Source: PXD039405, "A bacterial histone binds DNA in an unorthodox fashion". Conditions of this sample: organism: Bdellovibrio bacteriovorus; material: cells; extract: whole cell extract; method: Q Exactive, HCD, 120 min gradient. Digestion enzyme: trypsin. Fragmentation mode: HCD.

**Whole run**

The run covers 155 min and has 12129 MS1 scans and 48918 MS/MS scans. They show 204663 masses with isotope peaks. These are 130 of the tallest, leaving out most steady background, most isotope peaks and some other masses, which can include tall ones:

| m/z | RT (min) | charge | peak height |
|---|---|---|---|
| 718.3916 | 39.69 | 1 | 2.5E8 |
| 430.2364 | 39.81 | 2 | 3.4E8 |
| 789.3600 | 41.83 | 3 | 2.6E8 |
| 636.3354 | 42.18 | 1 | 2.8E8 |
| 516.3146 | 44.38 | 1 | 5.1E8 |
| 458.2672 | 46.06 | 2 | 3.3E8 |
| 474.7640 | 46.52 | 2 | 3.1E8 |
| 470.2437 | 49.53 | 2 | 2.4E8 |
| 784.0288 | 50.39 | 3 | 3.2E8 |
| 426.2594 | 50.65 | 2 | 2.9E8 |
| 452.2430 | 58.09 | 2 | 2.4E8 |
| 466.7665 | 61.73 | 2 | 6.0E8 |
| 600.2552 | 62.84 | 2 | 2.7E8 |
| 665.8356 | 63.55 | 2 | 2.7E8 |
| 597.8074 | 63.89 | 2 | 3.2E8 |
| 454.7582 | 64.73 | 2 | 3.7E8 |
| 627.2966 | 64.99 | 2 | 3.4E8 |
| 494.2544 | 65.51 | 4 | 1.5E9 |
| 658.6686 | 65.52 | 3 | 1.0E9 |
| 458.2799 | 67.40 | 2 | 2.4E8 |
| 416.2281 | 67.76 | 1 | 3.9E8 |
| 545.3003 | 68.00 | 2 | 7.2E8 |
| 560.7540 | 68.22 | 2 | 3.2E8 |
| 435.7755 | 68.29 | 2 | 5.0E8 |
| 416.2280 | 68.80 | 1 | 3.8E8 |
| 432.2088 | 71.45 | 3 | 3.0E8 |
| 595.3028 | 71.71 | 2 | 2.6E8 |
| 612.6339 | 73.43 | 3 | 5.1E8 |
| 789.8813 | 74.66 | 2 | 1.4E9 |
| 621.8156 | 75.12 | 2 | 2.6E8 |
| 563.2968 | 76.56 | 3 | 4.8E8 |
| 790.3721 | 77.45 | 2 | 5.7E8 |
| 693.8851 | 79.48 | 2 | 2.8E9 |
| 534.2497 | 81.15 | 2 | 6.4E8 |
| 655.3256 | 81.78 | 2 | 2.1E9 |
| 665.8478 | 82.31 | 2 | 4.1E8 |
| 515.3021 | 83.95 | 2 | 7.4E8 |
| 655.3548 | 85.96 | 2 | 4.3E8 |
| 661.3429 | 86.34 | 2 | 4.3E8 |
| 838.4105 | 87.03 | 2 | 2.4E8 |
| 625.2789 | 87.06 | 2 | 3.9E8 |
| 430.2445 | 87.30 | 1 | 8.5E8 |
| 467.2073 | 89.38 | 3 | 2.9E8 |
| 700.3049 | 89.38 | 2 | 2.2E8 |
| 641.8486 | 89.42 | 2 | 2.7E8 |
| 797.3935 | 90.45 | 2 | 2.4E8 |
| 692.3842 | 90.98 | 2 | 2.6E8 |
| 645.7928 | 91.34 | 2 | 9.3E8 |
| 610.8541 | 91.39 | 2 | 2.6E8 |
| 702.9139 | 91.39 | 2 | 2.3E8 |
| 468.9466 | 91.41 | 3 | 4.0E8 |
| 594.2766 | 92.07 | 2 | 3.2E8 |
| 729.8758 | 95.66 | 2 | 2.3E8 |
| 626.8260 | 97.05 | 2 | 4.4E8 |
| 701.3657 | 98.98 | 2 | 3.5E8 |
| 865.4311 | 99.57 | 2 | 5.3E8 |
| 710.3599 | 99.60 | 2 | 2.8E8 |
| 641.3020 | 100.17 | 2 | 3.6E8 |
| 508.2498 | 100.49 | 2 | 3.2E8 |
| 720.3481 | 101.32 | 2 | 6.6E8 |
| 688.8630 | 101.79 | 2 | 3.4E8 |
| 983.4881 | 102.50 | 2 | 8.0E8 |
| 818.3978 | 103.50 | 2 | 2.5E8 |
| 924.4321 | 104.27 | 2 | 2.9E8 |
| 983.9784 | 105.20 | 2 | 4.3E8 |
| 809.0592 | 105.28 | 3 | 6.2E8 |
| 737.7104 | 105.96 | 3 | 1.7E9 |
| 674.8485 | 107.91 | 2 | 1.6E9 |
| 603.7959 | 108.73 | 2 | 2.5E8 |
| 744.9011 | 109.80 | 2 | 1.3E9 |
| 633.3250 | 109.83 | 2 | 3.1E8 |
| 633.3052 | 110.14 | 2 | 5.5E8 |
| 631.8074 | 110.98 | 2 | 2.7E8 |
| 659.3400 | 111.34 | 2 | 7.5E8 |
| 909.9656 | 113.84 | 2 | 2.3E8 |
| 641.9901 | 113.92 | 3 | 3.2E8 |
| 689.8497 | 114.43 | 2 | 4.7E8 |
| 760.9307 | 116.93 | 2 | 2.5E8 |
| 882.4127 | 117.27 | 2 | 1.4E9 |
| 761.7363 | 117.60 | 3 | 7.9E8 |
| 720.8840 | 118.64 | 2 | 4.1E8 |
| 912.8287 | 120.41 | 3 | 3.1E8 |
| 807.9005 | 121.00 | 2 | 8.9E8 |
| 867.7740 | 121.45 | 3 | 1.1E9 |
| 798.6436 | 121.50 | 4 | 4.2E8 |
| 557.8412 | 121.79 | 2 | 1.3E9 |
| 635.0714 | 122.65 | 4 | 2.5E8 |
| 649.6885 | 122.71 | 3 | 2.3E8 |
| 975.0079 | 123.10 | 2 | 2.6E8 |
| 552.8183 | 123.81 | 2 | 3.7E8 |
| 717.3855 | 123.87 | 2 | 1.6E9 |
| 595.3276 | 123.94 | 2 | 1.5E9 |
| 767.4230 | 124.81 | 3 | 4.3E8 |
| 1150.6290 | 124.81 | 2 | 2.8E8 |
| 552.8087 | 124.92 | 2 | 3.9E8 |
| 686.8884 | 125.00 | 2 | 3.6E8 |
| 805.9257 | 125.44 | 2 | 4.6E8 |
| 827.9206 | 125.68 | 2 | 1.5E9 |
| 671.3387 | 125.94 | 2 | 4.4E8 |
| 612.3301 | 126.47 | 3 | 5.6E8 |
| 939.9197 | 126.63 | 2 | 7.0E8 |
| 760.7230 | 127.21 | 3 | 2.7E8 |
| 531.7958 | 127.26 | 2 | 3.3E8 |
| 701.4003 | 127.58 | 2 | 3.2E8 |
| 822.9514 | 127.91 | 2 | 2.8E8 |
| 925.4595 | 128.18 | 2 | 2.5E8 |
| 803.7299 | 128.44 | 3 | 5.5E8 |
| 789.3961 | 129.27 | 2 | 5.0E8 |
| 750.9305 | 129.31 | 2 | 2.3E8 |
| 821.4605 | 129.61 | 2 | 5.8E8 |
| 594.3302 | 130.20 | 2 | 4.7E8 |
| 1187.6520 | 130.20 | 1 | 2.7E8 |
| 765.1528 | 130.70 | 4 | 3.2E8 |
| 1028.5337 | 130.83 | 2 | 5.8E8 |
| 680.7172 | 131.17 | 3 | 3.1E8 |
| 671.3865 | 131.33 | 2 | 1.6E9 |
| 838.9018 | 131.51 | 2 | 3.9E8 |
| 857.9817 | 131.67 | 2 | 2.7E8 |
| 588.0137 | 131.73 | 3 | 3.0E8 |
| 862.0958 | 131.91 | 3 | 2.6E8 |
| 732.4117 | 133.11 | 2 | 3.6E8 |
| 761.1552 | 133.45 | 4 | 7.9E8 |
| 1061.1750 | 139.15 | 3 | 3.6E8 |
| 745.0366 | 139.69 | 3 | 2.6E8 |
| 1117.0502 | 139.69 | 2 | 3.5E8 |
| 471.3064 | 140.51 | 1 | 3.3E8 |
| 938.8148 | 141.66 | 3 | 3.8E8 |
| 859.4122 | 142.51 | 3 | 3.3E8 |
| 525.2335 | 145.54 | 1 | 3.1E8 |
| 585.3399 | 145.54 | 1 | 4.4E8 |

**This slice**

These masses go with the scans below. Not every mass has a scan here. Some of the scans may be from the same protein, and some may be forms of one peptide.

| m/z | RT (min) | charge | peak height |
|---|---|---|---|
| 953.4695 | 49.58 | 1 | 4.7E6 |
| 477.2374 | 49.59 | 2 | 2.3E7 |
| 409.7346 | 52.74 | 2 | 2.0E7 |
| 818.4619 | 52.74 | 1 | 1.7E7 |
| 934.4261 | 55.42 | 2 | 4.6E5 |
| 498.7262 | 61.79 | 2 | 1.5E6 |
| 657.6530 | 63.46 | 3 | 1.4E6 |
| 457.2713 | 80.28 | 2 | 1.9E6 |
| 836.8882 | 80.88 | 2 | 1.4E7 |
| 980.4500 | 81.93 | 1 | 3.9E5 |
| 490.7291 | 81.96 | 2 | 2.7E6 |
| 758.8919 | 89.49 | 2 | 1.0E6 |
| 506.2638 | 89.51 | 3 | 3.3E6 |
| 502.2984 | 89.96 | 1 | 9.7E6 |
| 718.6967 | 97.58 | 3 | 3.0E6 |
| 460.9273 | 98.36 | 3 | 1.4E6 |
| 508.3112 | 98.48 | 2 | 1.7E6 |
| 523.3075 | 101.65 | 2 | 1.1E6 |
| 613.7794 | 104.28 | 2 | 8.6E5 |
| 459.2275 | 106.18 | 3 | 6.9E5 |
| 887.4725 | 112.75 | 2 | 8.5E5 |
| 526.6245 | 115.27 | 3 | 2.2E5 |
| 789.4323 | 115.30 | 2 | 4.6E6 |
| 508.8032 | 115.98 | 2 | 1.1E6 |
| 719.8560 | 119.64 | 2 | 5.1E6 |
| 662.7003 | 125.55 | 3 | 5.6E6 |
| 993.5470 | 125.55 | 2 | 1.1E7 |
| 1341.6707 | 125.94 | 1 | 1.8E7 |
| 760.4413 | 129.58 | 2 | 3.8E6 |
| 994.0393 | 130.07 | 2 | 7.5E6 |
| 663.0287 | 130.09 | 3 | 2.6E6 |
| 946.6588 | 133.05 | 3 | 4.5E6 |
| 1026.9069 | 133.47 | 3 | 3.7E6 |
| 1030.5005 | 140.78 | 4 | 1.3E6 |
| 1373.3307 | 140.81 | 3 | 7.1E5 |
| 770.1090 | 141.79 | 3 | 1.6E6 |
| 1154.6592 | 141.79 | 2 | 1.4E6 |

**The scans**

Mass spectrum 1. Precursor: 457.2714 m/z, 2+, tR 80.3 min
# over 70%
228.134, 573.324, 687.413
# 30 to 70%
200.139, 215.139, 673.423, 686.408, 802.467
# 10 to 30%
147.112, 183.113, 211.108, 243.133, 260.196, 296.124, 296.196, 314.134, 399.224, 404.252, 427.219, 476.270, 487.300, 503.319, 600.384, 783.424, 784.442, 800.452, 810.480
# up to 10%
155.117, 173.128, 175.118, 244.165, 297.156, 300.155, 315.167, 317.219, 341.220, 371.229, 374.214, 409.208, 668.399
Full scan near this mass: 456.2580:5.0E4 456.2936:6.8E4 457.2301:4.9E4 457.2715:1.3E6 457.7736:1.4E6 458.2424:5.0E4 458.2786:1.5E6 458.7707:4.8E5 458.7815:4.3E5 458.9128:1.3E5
Proposed peptides:
1. LNLPSEIK [good, 95%]
From: Uncharacterized protein (Bd3030, Q6MIW5)
Identified fragments: {"y1 +K": 147.112, "y2 +I": 260.196, "y4 +SE": 476.270, "y5 +P": 573.324, "y6 +L": 686.408, "y7 +N": 800.452, "b2 +LN": 228.134, "b3 +L": 341.220, "y3-H2O": 371.229, "y6-H2O": 668.399, "y7-NH3": 783.424, "b2-NH3": 211.108, "a2": 200.139, "int. EI-CO": 215.139, "int. EI": 243.133, "int. PSE-H2O": 296.124, "int. PSE": 314.134, "int. LPSE": 427.219}
Probably mixed in: NLSLLQAR, charge 2, m/z 457.77; its peaks: y1 175.118, b3 315.167, y3 374.214, y4 487.300, y5 600.384, y6 687.413

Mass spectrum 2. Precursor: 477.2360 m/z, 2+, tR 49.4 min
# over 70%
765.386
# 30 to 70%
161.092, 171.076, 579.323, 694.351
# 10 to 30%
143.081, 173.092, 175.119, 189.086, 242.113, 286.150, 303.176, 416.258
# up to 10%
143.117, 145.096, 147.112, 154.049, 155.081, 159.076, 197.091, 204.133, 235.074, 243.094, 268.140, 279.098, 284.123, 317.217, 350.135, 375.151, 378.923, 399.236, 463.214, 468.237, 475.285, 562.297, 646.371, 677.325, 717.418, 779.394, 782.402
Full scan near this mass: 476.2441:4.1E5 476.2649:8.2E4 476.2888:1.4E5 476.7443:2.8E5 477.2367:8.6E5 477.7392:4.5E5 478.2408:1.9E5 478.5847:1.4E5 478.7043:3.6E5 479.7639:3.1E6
Proposed peptides:
1. STADYIQR [firm, 99%]
From: Protein translocase subunit SecY (secY, Q6MJ32)
Identified fragments: {"y1 +R": 175.119, "y2 +Q": 303.176, "y3 +I": 416.258, "y4 +Y": 579.323, "y5 +D": 694.351, "y6 +A": 765.386, "b2 +ST": 189.086, "b4 +AD": 375.151, "y2-NH3": 286.150, "y3-NH3": 399.236, "y4-NH3": 562.297, "y5-NH3": 677.325, "b2-H2O": 171.076, "b3-H2O": 242.113, "a2": 161.092, "parent-H2O 2+": 468.237, "int. TA-CO": 145.096, "int. TA-H2O": 155.081, "int. TA": 173.092, "int. DY": 279.098, "int. ADY": 350.135, "int. ADYI": 463.214}

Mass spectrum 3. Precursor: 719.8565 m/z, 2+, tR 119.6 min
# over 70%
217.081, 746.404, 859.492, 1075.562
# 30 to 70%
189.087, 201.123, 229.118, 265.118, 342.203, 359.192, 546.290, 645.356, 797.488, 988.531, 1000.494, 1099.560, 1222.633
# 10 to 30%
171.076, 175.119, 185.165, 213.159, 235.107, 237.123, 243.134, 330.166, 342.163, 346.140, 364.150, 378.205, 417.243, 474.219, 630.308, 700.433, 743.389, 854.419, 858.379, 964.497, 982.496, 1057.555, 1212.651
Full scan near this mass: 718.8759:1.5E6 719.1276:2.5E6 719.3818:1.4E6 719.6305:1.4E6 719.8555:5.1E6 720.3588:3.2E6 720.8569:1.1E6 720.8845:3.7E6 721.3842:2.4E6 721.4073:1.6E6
Proposed peptides:
1. SEFSELTVELER [firm, 99%]
From: histidine kinase (Bd3450, Q6MHT8)
Identified fragments: {"y1 +R": 175.119, "y3 +LE": 417.243, "y4 +E": 546.290, "y5 +V": 645.356, "y6 +T": 746.404, "y7 +L": 859.492, "y8 +E": 988.531, "y9 +S": 1075.562, "y10 +F": 1222.633, "b2 +SE": 217.081, "b3 +F": 364.150, "y9-H2O": 1057.555, "b3-H2O": 346.140, "a2": 189.087, "int. TV": 201.123, "int. VE": 229.118, "int. FS": 235.107, "int. EL": 243.134, "int. SEL": 330.166, "int. VEL": 342.203}

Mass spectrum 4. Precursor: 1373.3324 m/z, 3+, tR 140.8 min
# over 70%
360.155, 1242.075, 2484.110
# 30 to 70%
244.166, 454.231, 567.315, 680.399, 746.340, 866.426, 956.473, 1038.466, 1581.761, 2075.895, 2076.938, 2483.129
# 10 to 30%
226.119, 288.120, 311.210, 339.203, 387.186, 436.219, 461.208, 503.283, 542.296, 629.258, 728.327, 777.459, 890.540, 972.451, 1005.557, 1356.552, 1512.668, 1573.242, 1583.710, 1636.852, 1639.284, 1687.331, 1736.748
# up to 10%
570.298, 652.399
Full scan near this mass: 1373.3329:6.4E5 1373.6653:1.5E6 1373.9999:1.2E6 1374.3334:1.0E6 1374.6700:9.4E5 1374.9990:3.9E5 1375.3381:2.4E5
Proposed peptides:
1. VGETPFDPLPGAIDLIPYFPELSHGVC(cam)GTGDSFETGTPK [good, 90%]
From: Putative MTA/SAH nucleosidase (Bd0846, Q6MPK6)
Identified fragments: {"y2 +PK": 244.166, "y5 +TGT": 503.283, "y8 +SFE": 866.426, "y10 +GD": 1038.466, "y14 2+": 728.327, "y15 +G": 1512.668, "y17 +SH": 1736.748, "y23": 2483.129, "y23 2+": 1242.075, "y30 2+": 1581.761, "b4": 387.186, "b7 +PFD": 746.340, "b9 +PL": 956.473, "y30-NH3 2+": 1573.242, "int. PGA": 226.119, "int. GET": 288.120, "int. LPGA": 339.203, "int. PFD": 360.155, "int. PGAID": 454.231, "int. PGAIDL": 567.315}

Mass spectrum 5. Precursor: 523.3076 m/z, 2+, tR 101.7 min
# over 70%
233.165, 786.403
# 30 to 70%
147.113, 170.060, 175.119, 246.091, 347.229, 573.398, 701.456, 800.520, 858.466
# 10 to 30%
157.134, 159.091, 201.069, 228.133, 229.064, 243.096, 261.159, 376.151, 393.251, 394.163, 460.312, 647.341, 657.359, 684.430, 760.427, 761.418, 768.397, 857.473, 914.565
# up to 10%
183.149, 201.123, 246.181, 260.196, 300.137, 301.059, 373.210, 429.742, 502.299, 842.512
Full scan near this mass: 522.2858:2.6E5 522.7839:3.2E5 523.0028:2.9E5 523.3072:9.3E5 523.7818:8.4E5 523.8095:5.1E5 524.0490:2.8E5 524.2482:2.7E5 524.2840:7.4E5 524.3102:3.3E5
Proposed peptides:
1. MNVQLISLK [firm, 99%]
From: Putative MTA/SAH nucleosidase (Bd0846, Q6MPK6)
Identified fragments: {"y1 +K": 147.113, "y2 +L": 260.196, "y3 +S": 347.229, "y4 +I": 460.312, "y5 +L": 573.398, "y6 +Q": 701.456, "y7 +V": 800.520, "y8 +N": 914.565, "b2 +MN": 246.091, "y6-NH3": 684.430, "b2-NH3": 229.064, "int. IS": 201.123, "int. VQ": 228.133}

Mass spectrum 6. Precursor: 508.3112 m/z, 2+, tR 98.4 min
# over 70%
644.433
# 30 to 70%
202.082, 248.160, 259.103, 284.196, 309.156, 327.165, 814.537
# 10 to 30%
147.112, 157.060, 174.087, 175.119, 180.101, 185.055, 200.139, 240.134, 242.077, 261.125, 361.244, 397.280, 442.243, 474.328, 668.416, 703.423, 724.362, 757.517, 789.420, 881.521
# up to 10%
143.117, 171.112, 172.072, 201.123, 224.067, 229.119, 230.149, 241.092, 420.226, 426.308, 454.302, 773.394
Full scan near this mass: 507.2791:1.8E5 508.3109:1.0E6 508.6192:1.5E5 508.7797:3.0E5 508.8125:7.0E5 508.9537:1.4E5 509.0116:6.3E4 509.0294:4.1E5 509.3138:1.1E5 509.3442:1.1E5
Proposed peptides:
1. SNGIGLLLTK [firm, 99%]
From: histidine kinase (Bd3450, Q6MHT8)
Identified fragments: {"y1 +K": 147.112, "y2 +T": 248.160, "y3 +L": 361.244, "y4 +L": 474.328, "y6 +GL": 644.433, "y7 +I": 757.517, "y8 +G": 814.537, "b2 +SN": 202.082, "b3 +G": 259.103, "y2-H2O": 230.149, "b2-NH3": 185.055, "b3-H2O": 241.092, "b3-NH3": 242.077, "a2": 174.087, "int. GI-CO": 143.117, "int. GI": 171.112, "int. NG": 172.072, "int. IGL": 284.196, "int. IGLL": 397.280}

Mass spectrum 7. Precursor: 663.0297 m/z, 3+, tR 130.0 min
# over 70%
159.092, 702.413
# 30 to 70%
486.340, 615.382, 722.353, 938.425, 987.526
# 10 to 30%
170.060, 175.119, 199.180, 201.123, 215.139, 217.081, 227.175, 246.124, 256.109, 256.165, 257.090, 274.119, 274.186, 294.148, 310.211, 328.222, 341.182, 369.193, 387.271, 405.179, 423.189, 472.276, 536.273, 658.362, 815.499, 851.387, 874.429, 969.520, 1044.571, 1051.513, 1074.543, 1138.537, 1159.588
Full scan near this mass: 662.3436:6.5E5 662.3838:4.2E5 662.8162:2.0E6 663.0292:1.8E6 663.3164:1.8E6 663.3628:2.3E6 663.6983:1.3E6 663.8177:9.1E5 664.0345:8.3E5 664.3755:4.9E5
Proposed peptides:
1. LLTLAGGTTN(deam)GGDLSEVLVR [good, 95%]
From: Soluble ligand binding domain-containing protein (Bd3283, Q6MI86)
Identified fragments: {"y1 +R": 175.119, "y2 +V": 274.186, "y3 +L": 387.271, "y4 +V": 486.340, "y5 +E": 615.382, "y6 +S": 702.413, "y7 +L": 815.499, "y10 +GGD": 1044.571, "y11 +N(deam)": 1159.588, "b2 +LL": 227.175, "b3 +T": 328.222, "b3-H2O": 310.211, "a2": 199.180}

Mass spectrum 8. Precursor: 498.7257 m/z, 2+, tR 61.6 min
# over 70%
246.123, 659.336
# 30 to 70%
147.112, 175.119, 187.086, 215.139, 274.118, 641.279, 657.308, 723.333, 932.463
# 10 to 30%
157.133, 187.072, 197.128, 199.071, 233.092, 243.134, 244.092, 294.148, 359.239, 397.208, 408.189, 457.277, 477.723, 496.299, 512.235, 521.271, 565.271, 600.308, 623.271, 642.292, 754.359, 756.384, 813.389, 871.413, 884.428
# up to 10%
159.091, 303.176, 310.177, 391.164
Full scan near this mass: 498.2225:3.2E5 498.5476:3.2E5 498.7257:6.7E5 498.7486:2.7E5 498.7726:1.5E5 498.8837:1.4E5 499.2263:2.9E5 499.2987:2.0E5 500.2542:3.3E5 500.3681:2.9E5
Proposed peptides:
1. SWSDLNM(ox)K [firm, 99%]
From: Soluble ligand binding domain-containing protein (Bd3283, Q6MI86)
Identified fragments: {"y1 +K": 147.112, "y2 +M(ox)": 294.148, "y3 +N": 408.189, "y4 +L": 521.271, "y6 +SD": 723.333, "b2 +SW": 274.118, "y3-NH3": 391.164, "y4-CH4SO": 457.277, "y6-CH4SO": 659.336, "a2": 246.123, "imm W": 159.091}

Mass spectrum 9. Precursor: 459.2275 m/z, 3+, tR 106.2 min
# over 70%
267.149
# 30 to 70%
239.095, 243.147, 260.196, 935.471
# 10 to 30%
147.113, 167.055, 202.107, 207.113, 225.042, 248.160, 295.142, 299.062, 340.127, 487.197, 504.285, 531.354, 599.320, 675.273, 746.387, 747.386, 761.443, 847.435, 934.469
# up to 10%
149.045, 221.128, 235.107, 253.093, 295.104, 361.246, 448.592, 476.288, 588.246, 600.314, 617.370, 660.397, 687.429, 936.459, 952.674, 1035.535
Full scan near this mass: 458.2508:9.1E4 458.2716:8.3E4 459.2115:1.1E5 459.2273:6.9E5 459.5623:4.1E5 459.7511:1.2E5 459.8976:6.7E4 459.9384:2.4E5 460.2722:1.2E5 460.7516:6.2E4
Proposed peptides:
1. FFFSTFSHDIK [firm, 99%]
From: histidine kinase (Bd3450, Q6MHT8)
Identified fragments: {"y1 +K": 147.113, "y2 +I": 260.196, "y5 +SHD": 599.320, "y6 +F": 746.387, "y7 +T": 847.435, "y8 +S": 934.469, "b2 +FF": 295.142, "a2": 267.149, "int. SHD": 340.127, "int. FSHD": 487.197}

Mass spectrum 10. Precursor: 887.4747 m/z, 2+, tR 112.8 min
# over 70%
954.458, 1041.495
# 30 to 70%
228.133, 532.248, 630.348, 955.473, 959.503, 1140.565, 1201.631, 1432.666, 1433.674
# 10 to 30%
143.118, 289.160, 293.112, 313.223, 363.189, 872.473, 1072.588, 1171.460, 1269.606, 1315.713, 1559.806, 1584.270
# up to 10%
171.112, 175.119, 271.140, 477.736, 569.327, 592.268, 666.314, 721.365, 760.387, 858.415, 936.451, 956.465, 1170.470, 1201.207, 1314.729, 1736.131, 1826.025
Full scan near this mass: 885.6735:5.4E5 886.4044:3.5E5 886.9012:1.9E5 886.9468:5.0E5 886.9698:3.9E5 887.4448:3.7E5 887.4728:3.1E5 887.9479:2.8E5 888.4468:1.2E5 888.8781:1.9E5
Proposed peptides:
1. VNGSTIEISLEGPISEK as its M+1 isotope [good, 90%]
From: Uncharacterized protein (Bd3030, Q6MIW5)
Identified fragments: {"y3 +SEK": 363.189, "y6 +GPI": 630.348, "y8 +LE": 872.473, "y9 +S": 959.503, "y10 +I": 1072.588, "y11 +E": 1201.631, "y12 +I": 1314.729, "y15 +GST": 1559.806, "b3 +VNG": 271.140}

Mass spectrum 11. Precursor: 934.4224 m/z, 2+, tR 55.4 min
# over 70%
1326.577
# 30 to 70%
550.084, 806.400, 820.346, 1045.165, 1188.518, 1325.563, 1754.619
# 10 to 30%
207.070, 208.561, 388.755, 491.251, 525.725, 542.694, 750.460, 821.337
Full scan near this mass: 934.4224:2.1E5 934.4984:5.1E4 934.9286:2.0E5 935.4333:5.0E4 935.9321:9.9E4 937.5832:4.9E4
Proposed peptides:
1. LSENVHYNYAGEQESK [tentative, 60%]
From: Uncharacterized protein (Bd3030, Q6MIW5), if the peptide is right
Identified fragments: {"y4": 491.251, "y10": 1188.518, "y11 +H": 1325.563}

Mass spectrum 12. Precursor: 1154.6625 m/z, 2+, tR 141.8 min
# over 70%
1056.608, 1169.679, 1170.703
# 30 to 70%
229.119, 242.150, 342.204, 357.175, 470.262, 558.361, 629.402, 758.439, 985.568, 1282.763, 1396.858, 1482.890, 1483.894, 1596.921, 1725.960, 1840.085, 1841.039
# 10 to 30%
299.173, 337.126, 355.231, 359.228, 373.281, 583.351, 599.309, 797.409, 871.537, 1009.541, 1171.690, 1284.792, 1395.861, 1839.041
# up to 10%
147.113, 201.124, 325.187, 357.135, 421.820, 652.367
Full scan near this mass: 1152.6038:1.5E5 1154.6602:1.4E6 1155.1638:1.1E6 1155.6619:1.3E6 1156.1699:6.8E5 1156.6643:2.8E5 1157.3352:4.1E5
Proposed peptides:
1. LDLQLENSLLLANLEAGQLLK [firm, 99%]
From: histidine kinase (Bd3450, Q6MHT8)
Identified fragments: {"y1 +K": 147.113, "y3 +LL": 373.281, "y5 +GQ": 558.361, "y6 +A": 629.402, "y7 +E": 758.439, "y8 +L": 871.537, "y9 +N": 985.568, "y10 +A": 1056.608, "y11 +L": 1169.679, "y12 +L": 1282.763, "y13 +L": 1395.861, "y14 +S": 1482.890, "y15 +N": 1596.921, "y16 +E": 1725.960, "y17 +L": 1839.041, "b2 +LD": 229.119, "b3 +L": 342.204, "b4 +Q": 470.262, "b5 +L": 583.351, "a2": 201.124, "int. LQ": 242.150, "int. LAN": 299.173, "int. LQL": 355.231, "int. DLQ": 357.175, "y14 iso1": 1483.894}

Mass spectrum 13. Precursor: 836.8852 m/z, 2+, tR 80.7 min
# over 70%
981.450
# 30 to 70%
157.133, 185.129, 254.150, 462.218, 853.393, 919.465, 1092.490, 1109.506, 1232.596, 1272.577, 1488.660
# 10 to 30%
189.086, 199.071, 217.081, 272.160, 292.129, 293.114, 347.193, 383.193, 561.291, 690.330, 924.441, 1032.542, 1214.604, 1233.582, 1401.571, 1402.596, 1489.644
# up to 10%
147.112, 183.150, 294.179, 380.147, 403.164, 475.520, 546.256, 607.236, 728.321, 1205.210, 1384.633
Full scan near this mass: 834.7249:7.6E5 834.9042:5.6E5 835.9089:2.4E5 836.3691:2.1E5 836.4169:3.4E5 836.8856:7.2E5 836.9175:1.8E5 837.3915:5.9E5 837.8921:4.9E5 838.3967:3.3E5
Proposed peptides:
1. ALSEYQGAYEVDAEK [fair, 70%]
2. AISEYQGAYEVDAEK [speculative, 25%]
The sequence fits with Ile and with Leu.
From: Soluble ligand binding domain-containing protein (Bd3283, Q6MI86)
Identified fragments (best match): {"y1 +K": 147.112, "y3 +AE": 347.193, "y4 +D": 462.218, "y5 +V": 561.291, "y6 +E": 690.330, "y7 +Y": 853.393, "y8 +A": 924.441, "y9 +G": 981.450, "y10 +Q": 1109.506, "y11 +Y": 1272.577, "y13 +SE": 1488.660, "b2 +AL": 185.129, "b3 +S": 272.160, "y10-NH3": 1092.490, "b3-H2O": 254.150, "b4-H2O": 383.193, "b5-H2O": 546.256, "a2": 157.133, "int. SE-CO": 189.086, "int. SE-H2O": 199.071, "int. SE": 217.081, "int. YQ": 292.129, "int. EY": 293.114, "int. SEY": 380.147}

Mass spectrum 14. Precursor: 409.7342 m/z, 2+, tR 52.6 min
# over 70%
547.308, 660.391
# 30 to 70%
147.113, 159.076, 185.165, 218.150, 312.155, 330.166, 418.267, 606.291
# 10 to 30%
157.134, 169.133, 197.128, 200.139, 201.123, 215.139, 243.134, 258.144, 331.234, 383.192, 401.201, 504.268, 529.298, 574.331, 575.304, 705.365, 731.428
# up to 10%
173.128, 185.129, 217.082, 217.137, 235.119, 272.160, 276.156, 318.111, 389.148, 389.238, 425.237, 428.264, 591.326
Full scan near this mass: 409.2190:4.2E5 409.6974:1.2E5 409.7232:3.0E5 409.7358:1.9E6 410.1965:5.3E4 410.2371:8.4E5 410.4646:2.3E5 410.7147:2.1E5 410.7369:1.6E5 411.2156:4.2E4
Proposed peptides:
1. SAIESIAK [firm, 99%]
From: Protein translocase subunit SecY (secY, Q6MJ32)
Identified fragments: {"y1 +K": 147.113, "y2 +A": 218.150, "y3 +I": 331.234, "y4 +S": 418.267, "y5 +E": 547.308, "y6 +I": 660.391, "y7 +A": 731.428, "b2 +SA": 159.076, "b3 +I": 272.160, "b4 +E": 401.201, "y2-H2O": 200.139, "y2-NH3": 201.123, "y5-H2O": 529.298, "b4-H2O": 383.192, "int. AI-CO": 157.134, "int. AI": 185.129, "int. IE-CO": 215.139, "int. ES": 217.082, "int. IE": 243.134, "int. IES-H2O": 312.155, "int. IES": 330.166}

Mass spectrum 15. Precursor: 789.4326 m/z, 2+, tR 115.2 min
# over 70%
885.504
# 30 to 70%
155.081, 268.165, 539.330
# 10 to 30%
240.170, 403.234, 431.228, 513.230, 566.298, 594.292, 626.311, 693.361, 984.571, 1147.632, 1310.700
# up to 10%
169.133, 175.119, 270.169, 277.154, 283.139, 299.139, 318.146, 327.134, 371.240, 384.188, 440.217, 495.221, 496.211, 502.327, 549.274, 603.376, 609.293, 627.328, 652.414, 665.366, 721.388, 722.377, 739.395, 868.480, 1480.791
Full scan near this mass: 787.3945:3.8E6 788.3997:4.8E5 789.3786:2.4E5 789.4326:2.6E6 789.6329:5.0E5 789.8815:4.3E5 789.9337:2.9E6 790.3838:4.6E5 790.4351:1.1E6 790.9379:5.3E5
Proposed peptides:
1. PGIYYVPANTELLK [firm, 99%]
From: Soluble ligand binding domain-containing protein (Bd3283, Q6MI86)
Identified fragments: {"y4": 502.327, "y5 +T": 603.376, "y8 +PAN": 885.504, "y9 +V": 984.571, "y10 +Y": 1147.632, "y11 +Y": 1310.700, "y13 +GI": 1480.791, "b2 +PG": 155.081, "b3 +I": 268.165, "b4 +Y": 431.228, "b5 +Y": 594.292, "b6 +V": 693.361, "y8-NH3": 868.480, "a3": 240.170, "a4": 403.234, "a5": 566.298, "a6": 665.366, "int. IY": 277.154, "int. PAN": 283.139, "int. YY-CO": 299.139, "int. YY": 327.134, "int. PANT": 384.188, "int. IYY": 440.217, "int. PANTE": 513.230, "int. PANTEL": 626.311}

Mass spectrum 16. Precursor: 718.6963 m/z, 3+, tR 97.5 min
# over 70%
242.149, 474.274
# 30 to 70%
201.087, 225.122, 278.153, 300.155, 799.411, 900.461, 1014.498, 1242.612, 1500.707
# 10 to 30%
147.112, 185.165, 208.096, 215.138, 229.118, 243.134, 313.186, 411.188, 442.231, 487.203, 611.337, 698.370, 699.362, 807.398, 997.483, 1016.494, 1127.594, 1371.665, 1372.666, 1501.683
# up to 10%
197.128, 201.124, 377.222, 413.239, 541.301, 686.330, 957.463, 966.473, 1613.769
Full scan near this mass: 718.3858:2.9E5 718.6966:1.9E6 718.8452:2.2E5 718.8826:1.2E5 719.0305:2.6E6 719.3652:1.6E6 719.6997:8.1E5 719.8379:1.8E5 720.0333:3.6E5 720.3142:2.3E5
Proposed peptides:
1. LQAEVLEEDLNTTSHPVMK [firm, 99%]
From: histidine kinase (Bd3450, Q6MHT8)
Identified fragments: {"y1 +K": 147.112, "y2 +M": 278.153, "y3 +V": 377.222, "y4 +P": 474.274, "y5 +H": 611.337, "y6 +S": 698.370, "y7 +T": 799.411, "y8 +T": 900.461, "y9 +N": 1014.498, "y10 +L": 1127.594, "y11 +D": 1242.612, "y12 +E": 1371.665, "y12 2+": 686.330, "y13 +E": 1500.707, "y14 +L": 1613.769, "y14 2+": 807.398, "b2 +LQ": 242.149, "b3 +A": 313.186, "b4 +E": 442.231, "b5 +V": 541.301, "y9-NH3": 997.483, "b2-NH3": 225.122, "int. PV": 197.128, "int. AE": 201.087, "int. EV-CO": 201.124, "int. LE-CO": 215.138, "int. EV": 229.118, "int. LE": 243.134, "int. AEV": 300.155, "int. AEVL": 413.239, "int. LEED": 487.203, "y12 iso1": 1372.666}

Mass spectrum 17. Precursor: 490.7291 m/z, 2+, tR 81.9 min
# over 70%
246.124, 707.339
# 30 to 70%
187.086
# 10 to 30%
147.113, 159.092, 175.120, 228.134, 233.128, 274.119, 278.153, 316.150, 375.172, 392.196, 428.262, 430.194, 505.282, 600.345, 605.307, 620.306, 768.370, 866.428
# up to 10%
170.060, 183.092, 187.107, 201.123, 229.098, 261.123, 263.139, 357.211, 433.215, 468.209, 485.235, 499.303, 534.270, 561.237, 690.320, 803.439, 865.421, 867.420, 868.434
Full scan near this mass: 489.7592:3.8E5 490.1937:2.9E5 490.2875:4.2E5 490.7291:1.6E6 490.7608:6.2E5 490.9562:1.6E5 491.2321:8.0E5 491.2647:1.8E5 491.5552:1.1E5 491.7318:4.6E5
Relative to scan 8, this peptide measures about 15.99 Da lighter. Shared peaks include that scan's b2 and y1. Moved by the same mass: that scan's y2 to 278.153, y3 to 392.196, y4 to 505.282, y6 to 707.339.
Proposed peptides:
1. SWSDLNMK [firm, 99%]
From: Soluble ligand binding domain-containing protein (Bd3283, Q6MI86)
Identified fragments: {"y1 +K": 147.113, "y2 +M": 278.153, "y3 +N": 392.196, "y4 +L": 505.282, "y5 +D": 620.306, "y6 +S": 707.339, "b2 +SW": 274.119, "y2-NH3": 261.123, "y3-NH3": 375.172, "a2": 246.124, "int. LN": 228.134, "int. SDL": 316.150, "int. SDLN": 430.194, "imm W": 159.092}

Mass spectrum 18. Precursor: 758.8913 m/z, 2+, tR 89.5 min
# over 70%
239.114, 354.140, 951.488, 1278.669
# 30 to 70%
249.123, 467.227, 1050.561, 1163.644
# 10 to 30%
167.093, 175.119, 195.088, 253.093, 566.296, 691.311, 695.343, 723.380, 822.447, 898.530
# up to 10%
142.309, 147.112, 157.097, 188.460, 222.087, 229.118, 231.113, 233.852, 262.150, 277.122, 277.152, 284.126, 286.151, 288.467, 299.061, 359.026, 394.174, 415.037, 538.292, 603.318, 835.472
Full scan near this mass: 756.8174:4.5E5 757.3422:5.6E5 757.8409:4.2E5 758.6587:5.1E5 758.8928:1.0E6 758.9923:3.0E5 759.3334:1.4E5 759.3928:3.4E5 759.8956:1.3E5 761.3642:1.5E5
Proposed peptides:
1. THDLVEVSSFVQR [firm, 99%]
From: Putative MTA/SAH nucleosidase (Bd0846, Q6MPK6)
Identified fragments: {"y1 +R": 175.119, "y6": 723.380, "y7 +V": 822.447, "y8 +E": 951.488, "y9 +V": 1050.561, "y10 +L": 1163.644, "y11 +D": 1278.669, "b2 +TH": 239.114, "b3 +D": 354.140, "b4 +L": 467.227, "b5 +V": 566.296, "b6 +E": 695.343, "y2-NH3": 286.151, "int. DL": 229.118, "int. HD": 253.093}

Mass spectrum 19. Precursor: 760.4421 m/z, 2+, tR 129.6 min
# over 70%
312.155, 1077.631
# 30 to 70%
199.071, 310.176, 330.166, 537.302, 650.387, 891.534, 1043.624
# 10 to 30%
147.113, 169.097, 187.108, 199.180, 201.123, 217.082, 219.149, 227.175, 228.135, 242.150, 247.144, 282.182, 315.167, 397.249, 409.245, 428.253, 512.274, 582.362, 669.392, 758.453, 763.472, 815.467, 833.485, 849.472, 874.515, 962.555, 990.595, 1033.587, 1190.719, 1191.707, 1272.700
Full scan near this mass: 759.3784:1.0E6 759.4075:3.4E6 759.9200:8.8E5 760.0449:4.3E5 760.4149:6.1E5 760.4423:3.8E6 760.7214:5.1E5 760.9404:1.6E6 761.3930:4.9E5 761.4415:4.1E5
Proposed peptides:
1. ESLISVQLLGAVYK [firm, 99%]
From: Soluble ligand binding domain-containing protein (Bd3283, Q6MI86)
Identified fragments: {"y1 +K": 147.113, "y2 +Y": 310.176, "y3 +V": 409.245, "y5 +GA": 537.302, "y6 +L": 650.387, "y7 +L": 763.472, "y8 +Q": 891.534, "y9 +V": 990.595, "y10 +S": 1077.631, "y11 +I": 1190.719, "b2 +ES": 217.082, "b3 +L": 330.166, "b2-H2O": 199.071, "b3-H2O": 312.155, "b5-H2O": 512.274, "int. SV-H2O": 169.097, "int. SV": 187.108, "int. LI-CO": 199.180, "int. SL": 201.123, "int. LI": 227.175, "int. VQ": 228.135, "int. QL": 242.150, "int. SVQ": 315.167, "int. ISVQ": 428.253}

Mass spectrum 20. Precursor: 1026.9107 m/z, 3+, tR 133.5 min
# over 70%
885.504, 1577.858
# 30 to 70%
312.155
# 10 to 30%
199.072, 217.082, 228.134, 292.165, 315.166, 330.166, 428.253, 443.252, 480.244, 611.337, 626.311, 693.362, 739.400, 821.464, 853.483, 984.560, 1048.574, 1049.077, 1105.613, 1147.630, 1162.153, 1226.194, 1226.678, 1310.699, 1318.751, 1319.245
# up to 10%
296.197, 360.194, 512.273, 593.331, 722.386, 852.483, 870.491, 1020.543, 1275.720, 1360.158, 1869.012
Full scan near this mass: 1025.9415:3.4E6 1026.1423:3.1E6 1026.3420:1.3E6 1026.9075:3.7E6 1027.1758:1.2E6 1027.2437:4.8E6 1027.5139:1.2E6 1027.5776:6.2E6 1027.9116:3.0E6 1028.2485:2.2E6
Relative to scan 15, the neutral mass is about 1500.86 Da heavier. Shared peaks include that scan's y8, y10 and y11.
Proposed peptides:
1. ESLISVQLLGAVYKPGIYYVPANTELLK [good, 90%]
From: Soluble ligand binding domain-containing protein (Bd3283, Q6MI86)
Identified fragments: {"y8": 885.504, "y10 +YV": 1147.630, "y11 +Y": 1310.699, "y14 +PGI": 1577.858, "y15 2+ +K": 853.483, "y16 +Y": 1869.012, "y19 2+ +GAV": 1048.574, "y24 2+": 1318.751, "b2 +ES": 217.082, "b3 +L": 330.166, "b4 +I": 443.252, "b8": 870.491, "b2-H2O": 199.072, "b3-H2O": 312.155, "b5-H2O": 512.273, "b6-H2O": 611.337, "b7-H2O": 739.400, "b8-H2O": 852.483, "int. VQ": 228.134, "int. YK": 292.165, "int. SVQ": 315.166, "int. YVP": 360.194, "int. ISVQ": 428.253, "int. PANTEL": 626.311, "int. PGIYYV": 693.362, "y19 2+ iso1": 1049.077, "y24 2+ iso1": 1319.245}

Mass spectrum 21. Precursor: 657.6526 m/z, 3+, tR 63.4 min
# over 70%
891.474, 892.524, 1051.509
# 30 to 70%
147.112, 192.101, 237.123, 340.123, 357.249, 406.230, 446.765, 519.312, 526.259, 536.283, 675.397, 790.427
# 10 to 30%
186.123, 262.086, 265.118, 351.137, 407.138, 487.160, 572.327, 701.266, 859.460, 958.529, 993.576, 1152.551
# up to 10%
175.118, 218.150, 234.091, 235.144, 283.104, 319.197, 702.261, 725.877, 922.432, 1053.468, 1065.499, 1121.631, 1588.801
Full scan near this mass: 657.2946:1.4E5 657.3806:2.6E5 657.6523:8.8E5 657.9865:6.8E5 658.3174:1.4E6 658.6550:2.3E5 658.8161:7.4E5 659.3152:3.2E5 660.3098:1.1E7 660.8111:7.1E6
Proposed peptides:
1. QGGGGM(ox)QSMQTPTSHLPIK [good, 90%]
From: Protein translocase subunit SecY (secY, Q6MJ32)
Identified fragments: {"y1 +K": 147.112, "y3 +PI": 357.249, "y8": 892.524, "y8 2+": 446.765, "y9 +T": 993.576, "y10 +Q": 1121.631, "y13-NH3 2+": 725.877, "b4-NH3": 283.104, "b5-NH3": 340.123, "b6-NH3": 487.160, "b8-H2O": 701.266, "int. GGM(ox)": 262.086, "int. PTSHL": 536.283}

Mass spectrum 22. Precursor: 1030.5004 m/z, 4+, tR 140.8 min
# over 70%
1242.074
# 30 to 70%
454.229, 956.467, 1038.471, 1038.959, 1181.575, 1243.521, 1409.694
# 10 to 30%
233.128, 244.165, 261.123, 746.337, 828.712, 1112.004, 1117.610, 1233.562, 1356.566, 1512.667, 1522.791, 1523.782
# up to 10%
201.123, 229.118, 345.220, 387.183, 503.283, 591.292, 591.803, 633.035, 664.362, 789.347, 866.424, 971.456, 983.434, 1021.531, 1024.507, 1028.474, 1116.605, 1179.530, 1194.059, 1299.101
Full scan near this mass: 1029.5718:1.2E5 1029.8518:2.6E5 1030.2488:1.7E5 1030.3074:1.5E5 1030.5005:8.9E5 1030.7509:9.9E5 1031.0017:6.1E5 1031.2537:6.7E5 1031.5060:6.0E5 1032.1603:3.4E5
Proposed peptides:
1. VGETPFDPLPGAIDLIPYFPELSHGVC(cam)GTGDSFETGTPK as its M+1 isotope [good, 90%]
From: Putative MTA/SAH nucleosidase (Bd0846, Q6MPK6)
Identified fragments: {"y2 +PK": 244.165, "y3 +T": 345.220, "y5 +TG": 503.283, "y8 +SFE": 866.424, "y10 +GD": 1038.471, "y13 +C(cam)GT": 1356.566, "y15 +GV": 1512.667, "y21 2+": 1112.004, "y23 2+ +PY": 1242.074, "b4": 387.183, "b7 +PFD": 746.337, "b9 +PL": 956.467, "b12 +PGA": 1181.575, "b14 +ID": 1409.694, "b15 +L": 1522.791, "y12-NH3": 1179.530, "y23-NH3 2+": 1233.562, "int. LS": 201.123, "int. ID": 229.118, "int. PY-CO": 233.128, "int. PY": 261.123, "int. PGAID": 454.229, "b15 iso1": 1523.782}

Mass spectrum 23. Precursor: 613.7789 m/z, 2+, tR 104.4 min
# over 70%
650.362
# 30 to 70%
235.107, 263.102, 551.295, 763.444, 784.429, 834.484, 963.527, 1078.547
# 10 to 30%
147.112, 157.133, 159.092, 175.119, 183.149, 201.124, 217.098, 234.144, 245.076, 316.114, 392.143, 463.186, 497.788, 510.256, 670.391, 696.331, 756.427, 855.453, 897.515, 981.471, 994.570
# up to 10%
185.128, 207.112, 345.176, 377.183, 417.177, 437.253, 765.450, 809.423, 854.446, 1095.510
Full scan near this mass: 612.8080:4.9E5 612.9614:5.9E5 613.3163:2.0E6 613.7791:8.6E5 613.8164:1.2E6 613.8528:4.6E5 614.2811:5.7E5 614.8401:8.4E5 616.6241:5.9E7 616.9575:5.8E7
Proposed peptides:
1. MNGDIWFESK [good, 90%]
From: histidine kinase (Bd3450, Q6MHT8)
Identified fragments: {"y1 +K": 147.112, "y2 +S": 234.144, "y4 +FE": 510.256, "y5 +W": 696.331, "y6 +I": 809.423, "y8 +GD": 981.471, "y9 +N": 1095.510, "y3-H2O": 345.176, "imm W": 159.092}

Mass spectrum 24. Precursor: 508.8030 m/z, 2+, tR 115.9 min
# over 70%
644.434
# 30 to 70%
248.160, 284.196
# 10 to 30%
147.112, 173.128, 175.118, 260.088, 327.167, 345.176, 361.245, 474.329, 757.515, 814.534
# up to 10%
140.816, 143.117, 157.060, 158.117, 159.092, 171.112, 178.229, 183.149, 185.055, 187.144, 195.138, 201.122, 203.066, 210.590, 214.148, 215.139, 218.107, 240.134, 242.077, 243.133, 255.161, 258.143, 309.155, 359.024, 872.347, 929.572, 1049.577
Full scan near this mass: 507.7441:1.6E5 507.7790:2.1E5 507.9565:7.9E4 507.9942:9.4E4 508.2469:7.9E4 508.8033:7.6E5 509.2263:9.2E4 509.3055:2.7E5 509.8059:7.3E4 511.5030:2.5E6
Against scan 6, the neutral mass is about 0.98 Da heavier. Recurring here: that scan's y1, y2, y3, y4, y6, y7 and y8. Moved by the same mass: that scan's b2 to 203.066, b3 to 260.088.
Proposed peptides:
1. SN(deam)GIGLLLTK [firm, 99%]
From: histidine kinase (Bd3450, Q6MHT8)
Identified fragments: {"y1 +K": 147.112, "y2 +T": 248.160, "y3 +L": 361.245, "y4 +L": 474.329, "y6 +GL": 644.434, "y7 +I": 757.515, "y8 +G": 814.534, "y9 +N(deam)": 929.572, "b2 +SN(deam)": 203.066, "b3 +G": 260.088, "b2-H2O": 185.055, "b3-H2O": 242.077, "int. GI-CO": 143.117, "int. GI": 171.112, "int. LT-CO": 187.144, "int. LT": 215.139, "int. IGL": 284.196}

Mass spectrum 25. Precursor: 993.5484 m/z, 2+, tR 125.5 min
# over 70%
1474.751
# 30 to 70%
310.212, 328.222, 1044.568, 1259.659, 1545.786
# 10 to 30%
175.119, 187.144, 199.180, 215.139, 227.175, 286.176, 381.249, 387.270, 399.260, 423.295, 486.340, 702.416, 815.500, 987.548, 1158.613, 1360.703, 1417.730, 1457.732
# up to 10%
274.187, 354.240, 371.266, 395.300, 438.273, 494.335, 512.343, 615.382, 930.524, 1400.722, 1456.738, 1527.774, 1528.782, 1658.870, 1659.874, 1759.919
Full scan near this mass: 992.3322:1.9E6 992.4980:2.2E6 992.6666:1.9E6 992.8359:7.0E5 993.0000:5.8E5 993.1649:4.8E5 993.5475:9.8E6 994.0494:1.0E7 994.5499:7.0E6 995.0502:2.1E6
Compared with scan 7, this peptide measures about 0.99 Da lighter. Recurring here: that scan's y1, y2, y3, y4, y5, y6, y7 and y10. Shifted by that mass: that scan's y11 to 1158.613.
Proposed peptides:
1. LLTLAGGTTNGGDLSEVLVR [firm, 98%]
From: Soluble ligand binding domain-containing protein (Bd3283, Q6MI86)
Identified fragments: {"y1 +R": 175.119, "y2 +V": 274.187, "y3 +L": 387.270, "y4 +V": 486.340, "y5 +E": 615.382, "y6 +S": 702.416, "y7 +L": 815.500, "y8 +D": 930.524, "y9 +G": 987.548, "y10 +G": 1044.568, "y11 +N": 1158.613, "y12 +T": 1259.659, "y13 +T": 1360.703, "y14 +G": 1417.730, "y15 +G": 1474.751, "y16 +A": 1545.786, "y17 +L": 1658.870, "y18 +T": 1759.919, "b2 +LL": 227.175, "b3 +T": 328.222, "b5 +LA": 512.343, "y15-H2O": 1456.738, "y15-NH3": 1457.732, "y16-H2O": 1527.774, "b3-H2O": 310.212, "b4-H2O": 423.295, "b5-H2O": 494.335, "a2": 199.180, "int. LT-CO": 187.144, "int. LT": 215.139, "int. TLA": 286.176, "int. LTLA": 399.260, "y16-H2O iso1": 1528.782, "y17 iso1": 1659.874}

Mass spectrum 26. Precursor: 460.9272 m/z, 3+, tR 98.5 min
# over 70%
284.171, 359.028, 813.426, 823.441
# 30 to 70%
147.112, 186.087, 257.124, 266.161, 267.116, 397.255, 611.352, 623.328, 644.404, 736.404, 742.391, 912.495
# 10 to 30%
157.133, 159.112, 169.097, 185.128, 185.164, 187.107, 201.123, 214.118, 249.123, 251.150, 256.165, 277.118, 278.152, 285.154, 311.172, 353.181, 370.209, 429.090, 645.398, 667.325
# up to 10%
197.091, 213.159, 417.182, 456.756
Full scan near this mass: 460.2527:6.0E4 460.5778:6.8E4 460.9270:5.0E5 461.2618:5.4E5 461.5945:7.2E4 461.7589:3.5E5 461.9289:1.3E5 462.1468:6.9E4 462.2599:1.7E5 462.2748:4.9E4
Proposed peptides:
1. VNAALVAMDVIHK [firm, 99%]
From: Putative MTA/SAH nucleosidase (Bd0846, Q6MPK6)
Identified fragments: {"y1 +K": 147.112, "y2 +H": 284.171, "y3 +I": 397.255, "y5 +DV": 611.352, "y6 +M": 742.391, "y7 +A": 813.426, "y8 +V": 912.495, "y8 2+": 456.756, "b2 +VN": 214.118, "b3 +A": 285.154, "y2-H2O": 266.161, "b2-NH3": 197.091, "int. AAL": 256.165, "int. NAA": 257.124, "int. NAAL": 370.209, "int. VAMD": 417.182}

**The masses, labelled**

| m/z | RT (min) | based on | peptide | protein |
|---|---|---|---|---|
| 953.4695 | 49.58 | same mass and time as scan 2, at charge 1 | STADYIQR | secY |
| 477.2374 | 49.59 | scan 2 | STADYIQR | secY |
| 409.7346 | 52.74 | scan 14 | SAIESIAK | secY |
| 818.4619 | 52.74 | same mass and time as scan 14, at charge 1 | SAIESIAK | secY |
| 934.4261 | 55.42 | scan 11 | LSENVHYNYAGEQESK (uncertain) | Uncharacterized protein (Q6MIW5), if the peptide is right |
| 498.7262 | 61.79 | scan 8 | SWSDLNM(ox)K | Soluble ligand binding domain-containing protein (Q6MI86) |
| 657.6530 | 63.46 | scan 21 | QGGGGM(ox)QSMQTPTSHLPIK | secY |
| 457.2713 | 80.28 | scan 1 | LNLPSEIK | Uncharacterized protein (Q6MIW5) |
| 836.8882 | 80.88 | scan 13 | ALSEYQGAYEVDAEK (I or L uncertain) | Soluble ligand binding domain-containing protein (Q6MI86) |
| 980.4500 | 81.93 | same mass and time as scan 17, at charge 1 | SWSDLNMK | Soluble ligand binding domain-containing protein (Q6MI86) |
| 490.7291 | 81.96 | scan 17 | SWSDLNMK | Soluble ligand binding domain-containing protein (Q6MI86) |
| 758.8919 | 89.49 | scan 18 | THDLVEVSSFVQR | Putative MTA/SAH nucleosidase (Q6MPK6) |
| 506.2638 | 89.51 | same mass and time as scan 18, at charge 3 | THDLVEVSSFVQR | Putative MTA/SAH nucleosidase (Q6MPK6) |
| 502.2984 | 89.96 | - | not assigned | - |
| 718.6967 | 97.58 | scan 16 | LQAEVLEEDLNTTSHPVMK | histidine kinase (Q6MHT8) |
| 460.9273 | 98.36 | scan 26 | VNAALVAMDVIHK | Putative MTA/SAH nucleosidase (Q6MPK6) |
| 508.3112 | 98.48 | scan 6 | SNGIGLLLTK | histidine kinase (Q6MHT8) |
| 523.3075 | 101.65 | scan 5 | MNVQLISLK | Putative MTA/SAH nucleosidase (Q6MPK6) |
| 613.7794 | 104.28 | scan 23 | MNGDIWFESK | histidine kinase (Q6MHT8) |
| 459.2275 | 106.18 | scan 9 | FFFSTFSHDIK | histidine kinase (Q6MHT8) |
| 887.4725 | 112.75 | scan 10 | VNGSTIEISLEGPISEK as its M+1 isotope | Uncharacterized protein (Q6MIW5) |
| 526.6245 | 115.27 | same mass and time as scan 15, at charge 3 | PGIYYVPANTELLK | Soluble ligand binding domain-containing protein (Q6MI86) |
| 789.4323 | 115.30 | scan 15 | PGIYYVPANTELLK | Soluble ligand binding domain-containing protein (Q6MI86) |
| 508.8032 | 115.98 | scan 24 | SN(deam)GIGLLLTK | histidine kinase (Q6MHT8) |
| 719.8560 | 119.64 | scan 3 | SEFSELTVELER | histidine kinase (Q6MHT8) |
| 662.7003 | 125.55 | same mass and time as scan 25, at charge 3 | LLTLAGGTTNGGDLSEVLVR | Soluble ligand binding domain-containing protein (Q6MI86) |
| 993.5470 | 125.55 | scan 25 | LLTLAGGTTNGGDLSEVLVR | Soluble ligand binding domain-containing protein (Q6MI86) |
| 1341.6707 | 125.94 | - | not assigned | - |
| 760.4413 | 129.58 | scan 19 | ESLISVQLLGAVYK | Soluble ligand binding domain-containing protein (Q6MI86) |
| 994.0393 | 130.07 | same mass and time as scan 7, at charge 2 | LLTLAGGTTN(deam)GGDLSEVLVR | Soluble ligand binding domain-containing protein (Q6MI86) |
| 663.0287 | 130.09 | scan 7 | LLTLAGGTTN(deam)GGDLSEVLVR | Soluble ligand binding domain-containing protein (Q6MI86) |
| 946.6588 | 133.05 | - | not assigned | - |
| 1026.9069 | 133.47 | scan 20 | ESLISVQLLGAVYKPGIYYVPANTELLK | Soluble ligand binding domain-containing protein (Q6MI86) |
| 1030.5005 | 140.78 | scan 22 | VGETPFDPLPGAIDLIPYFPELSHGVC(cam)GTGDSFETGTPK as its M+1 isotope | Putative MTA/SAH nucleosidase (Q6MPK6) |
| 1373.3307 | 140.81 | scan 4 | VGETPFDPLPGAIDLIPYFPELSHGVC(cam)GTGDSFETGTPK | Putative MTA/SAH nucleosidase (Q6MPK6) |
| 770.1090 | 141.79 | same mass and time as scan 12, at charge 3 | LDLQLENSLLLANLEAGQLLK | histidine kinase (Q6MHT8) |
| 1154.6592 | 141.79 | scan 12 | LDLQLENSLLLANLEAGQLLK | histidine kinase (Q6MHT8) |

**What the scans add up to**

- Scans 1 and 10: 2 peptides of Uncharacterized protein (Bd3030, Q6MIW5). These scans cover residues 5-21 and 128-135 of its 158 residues. Scan 11 may belong here too.
- Scans 2, 14 and 21: 3 peptides of Protein translocase subunit SecY (secY, Q6MJ32). These scans cover residues 2-9, 251-269 and 358-365 of its 442 residues.
- Scans 3, 6, 9, 12, 16, 23 and 24: 6 peptides of histidine kinase (Bd3450, Q6MHT8). These scans cover residues 88-98, 106-124, 133-153, 167-178, 251-260 and 266-275 of its 291 residues.
- Scans 4, 5, 18, 22 and 26: 4 peptides of Putative MTA/SAH nucleosidase (Bd0846, Q6MPK6). These scans cover residues 30-42, 61-73, 84-122 and 142-150 of its 187 residues.
- Scans 7, 8, 13, 15, 17, 19, 20 and 25: 6 peptides of Soluble ligand binding domain-containing protein (Bd3283, Q6MI86). These scans cover residues 51-98 and 104-126 of its 184 residues.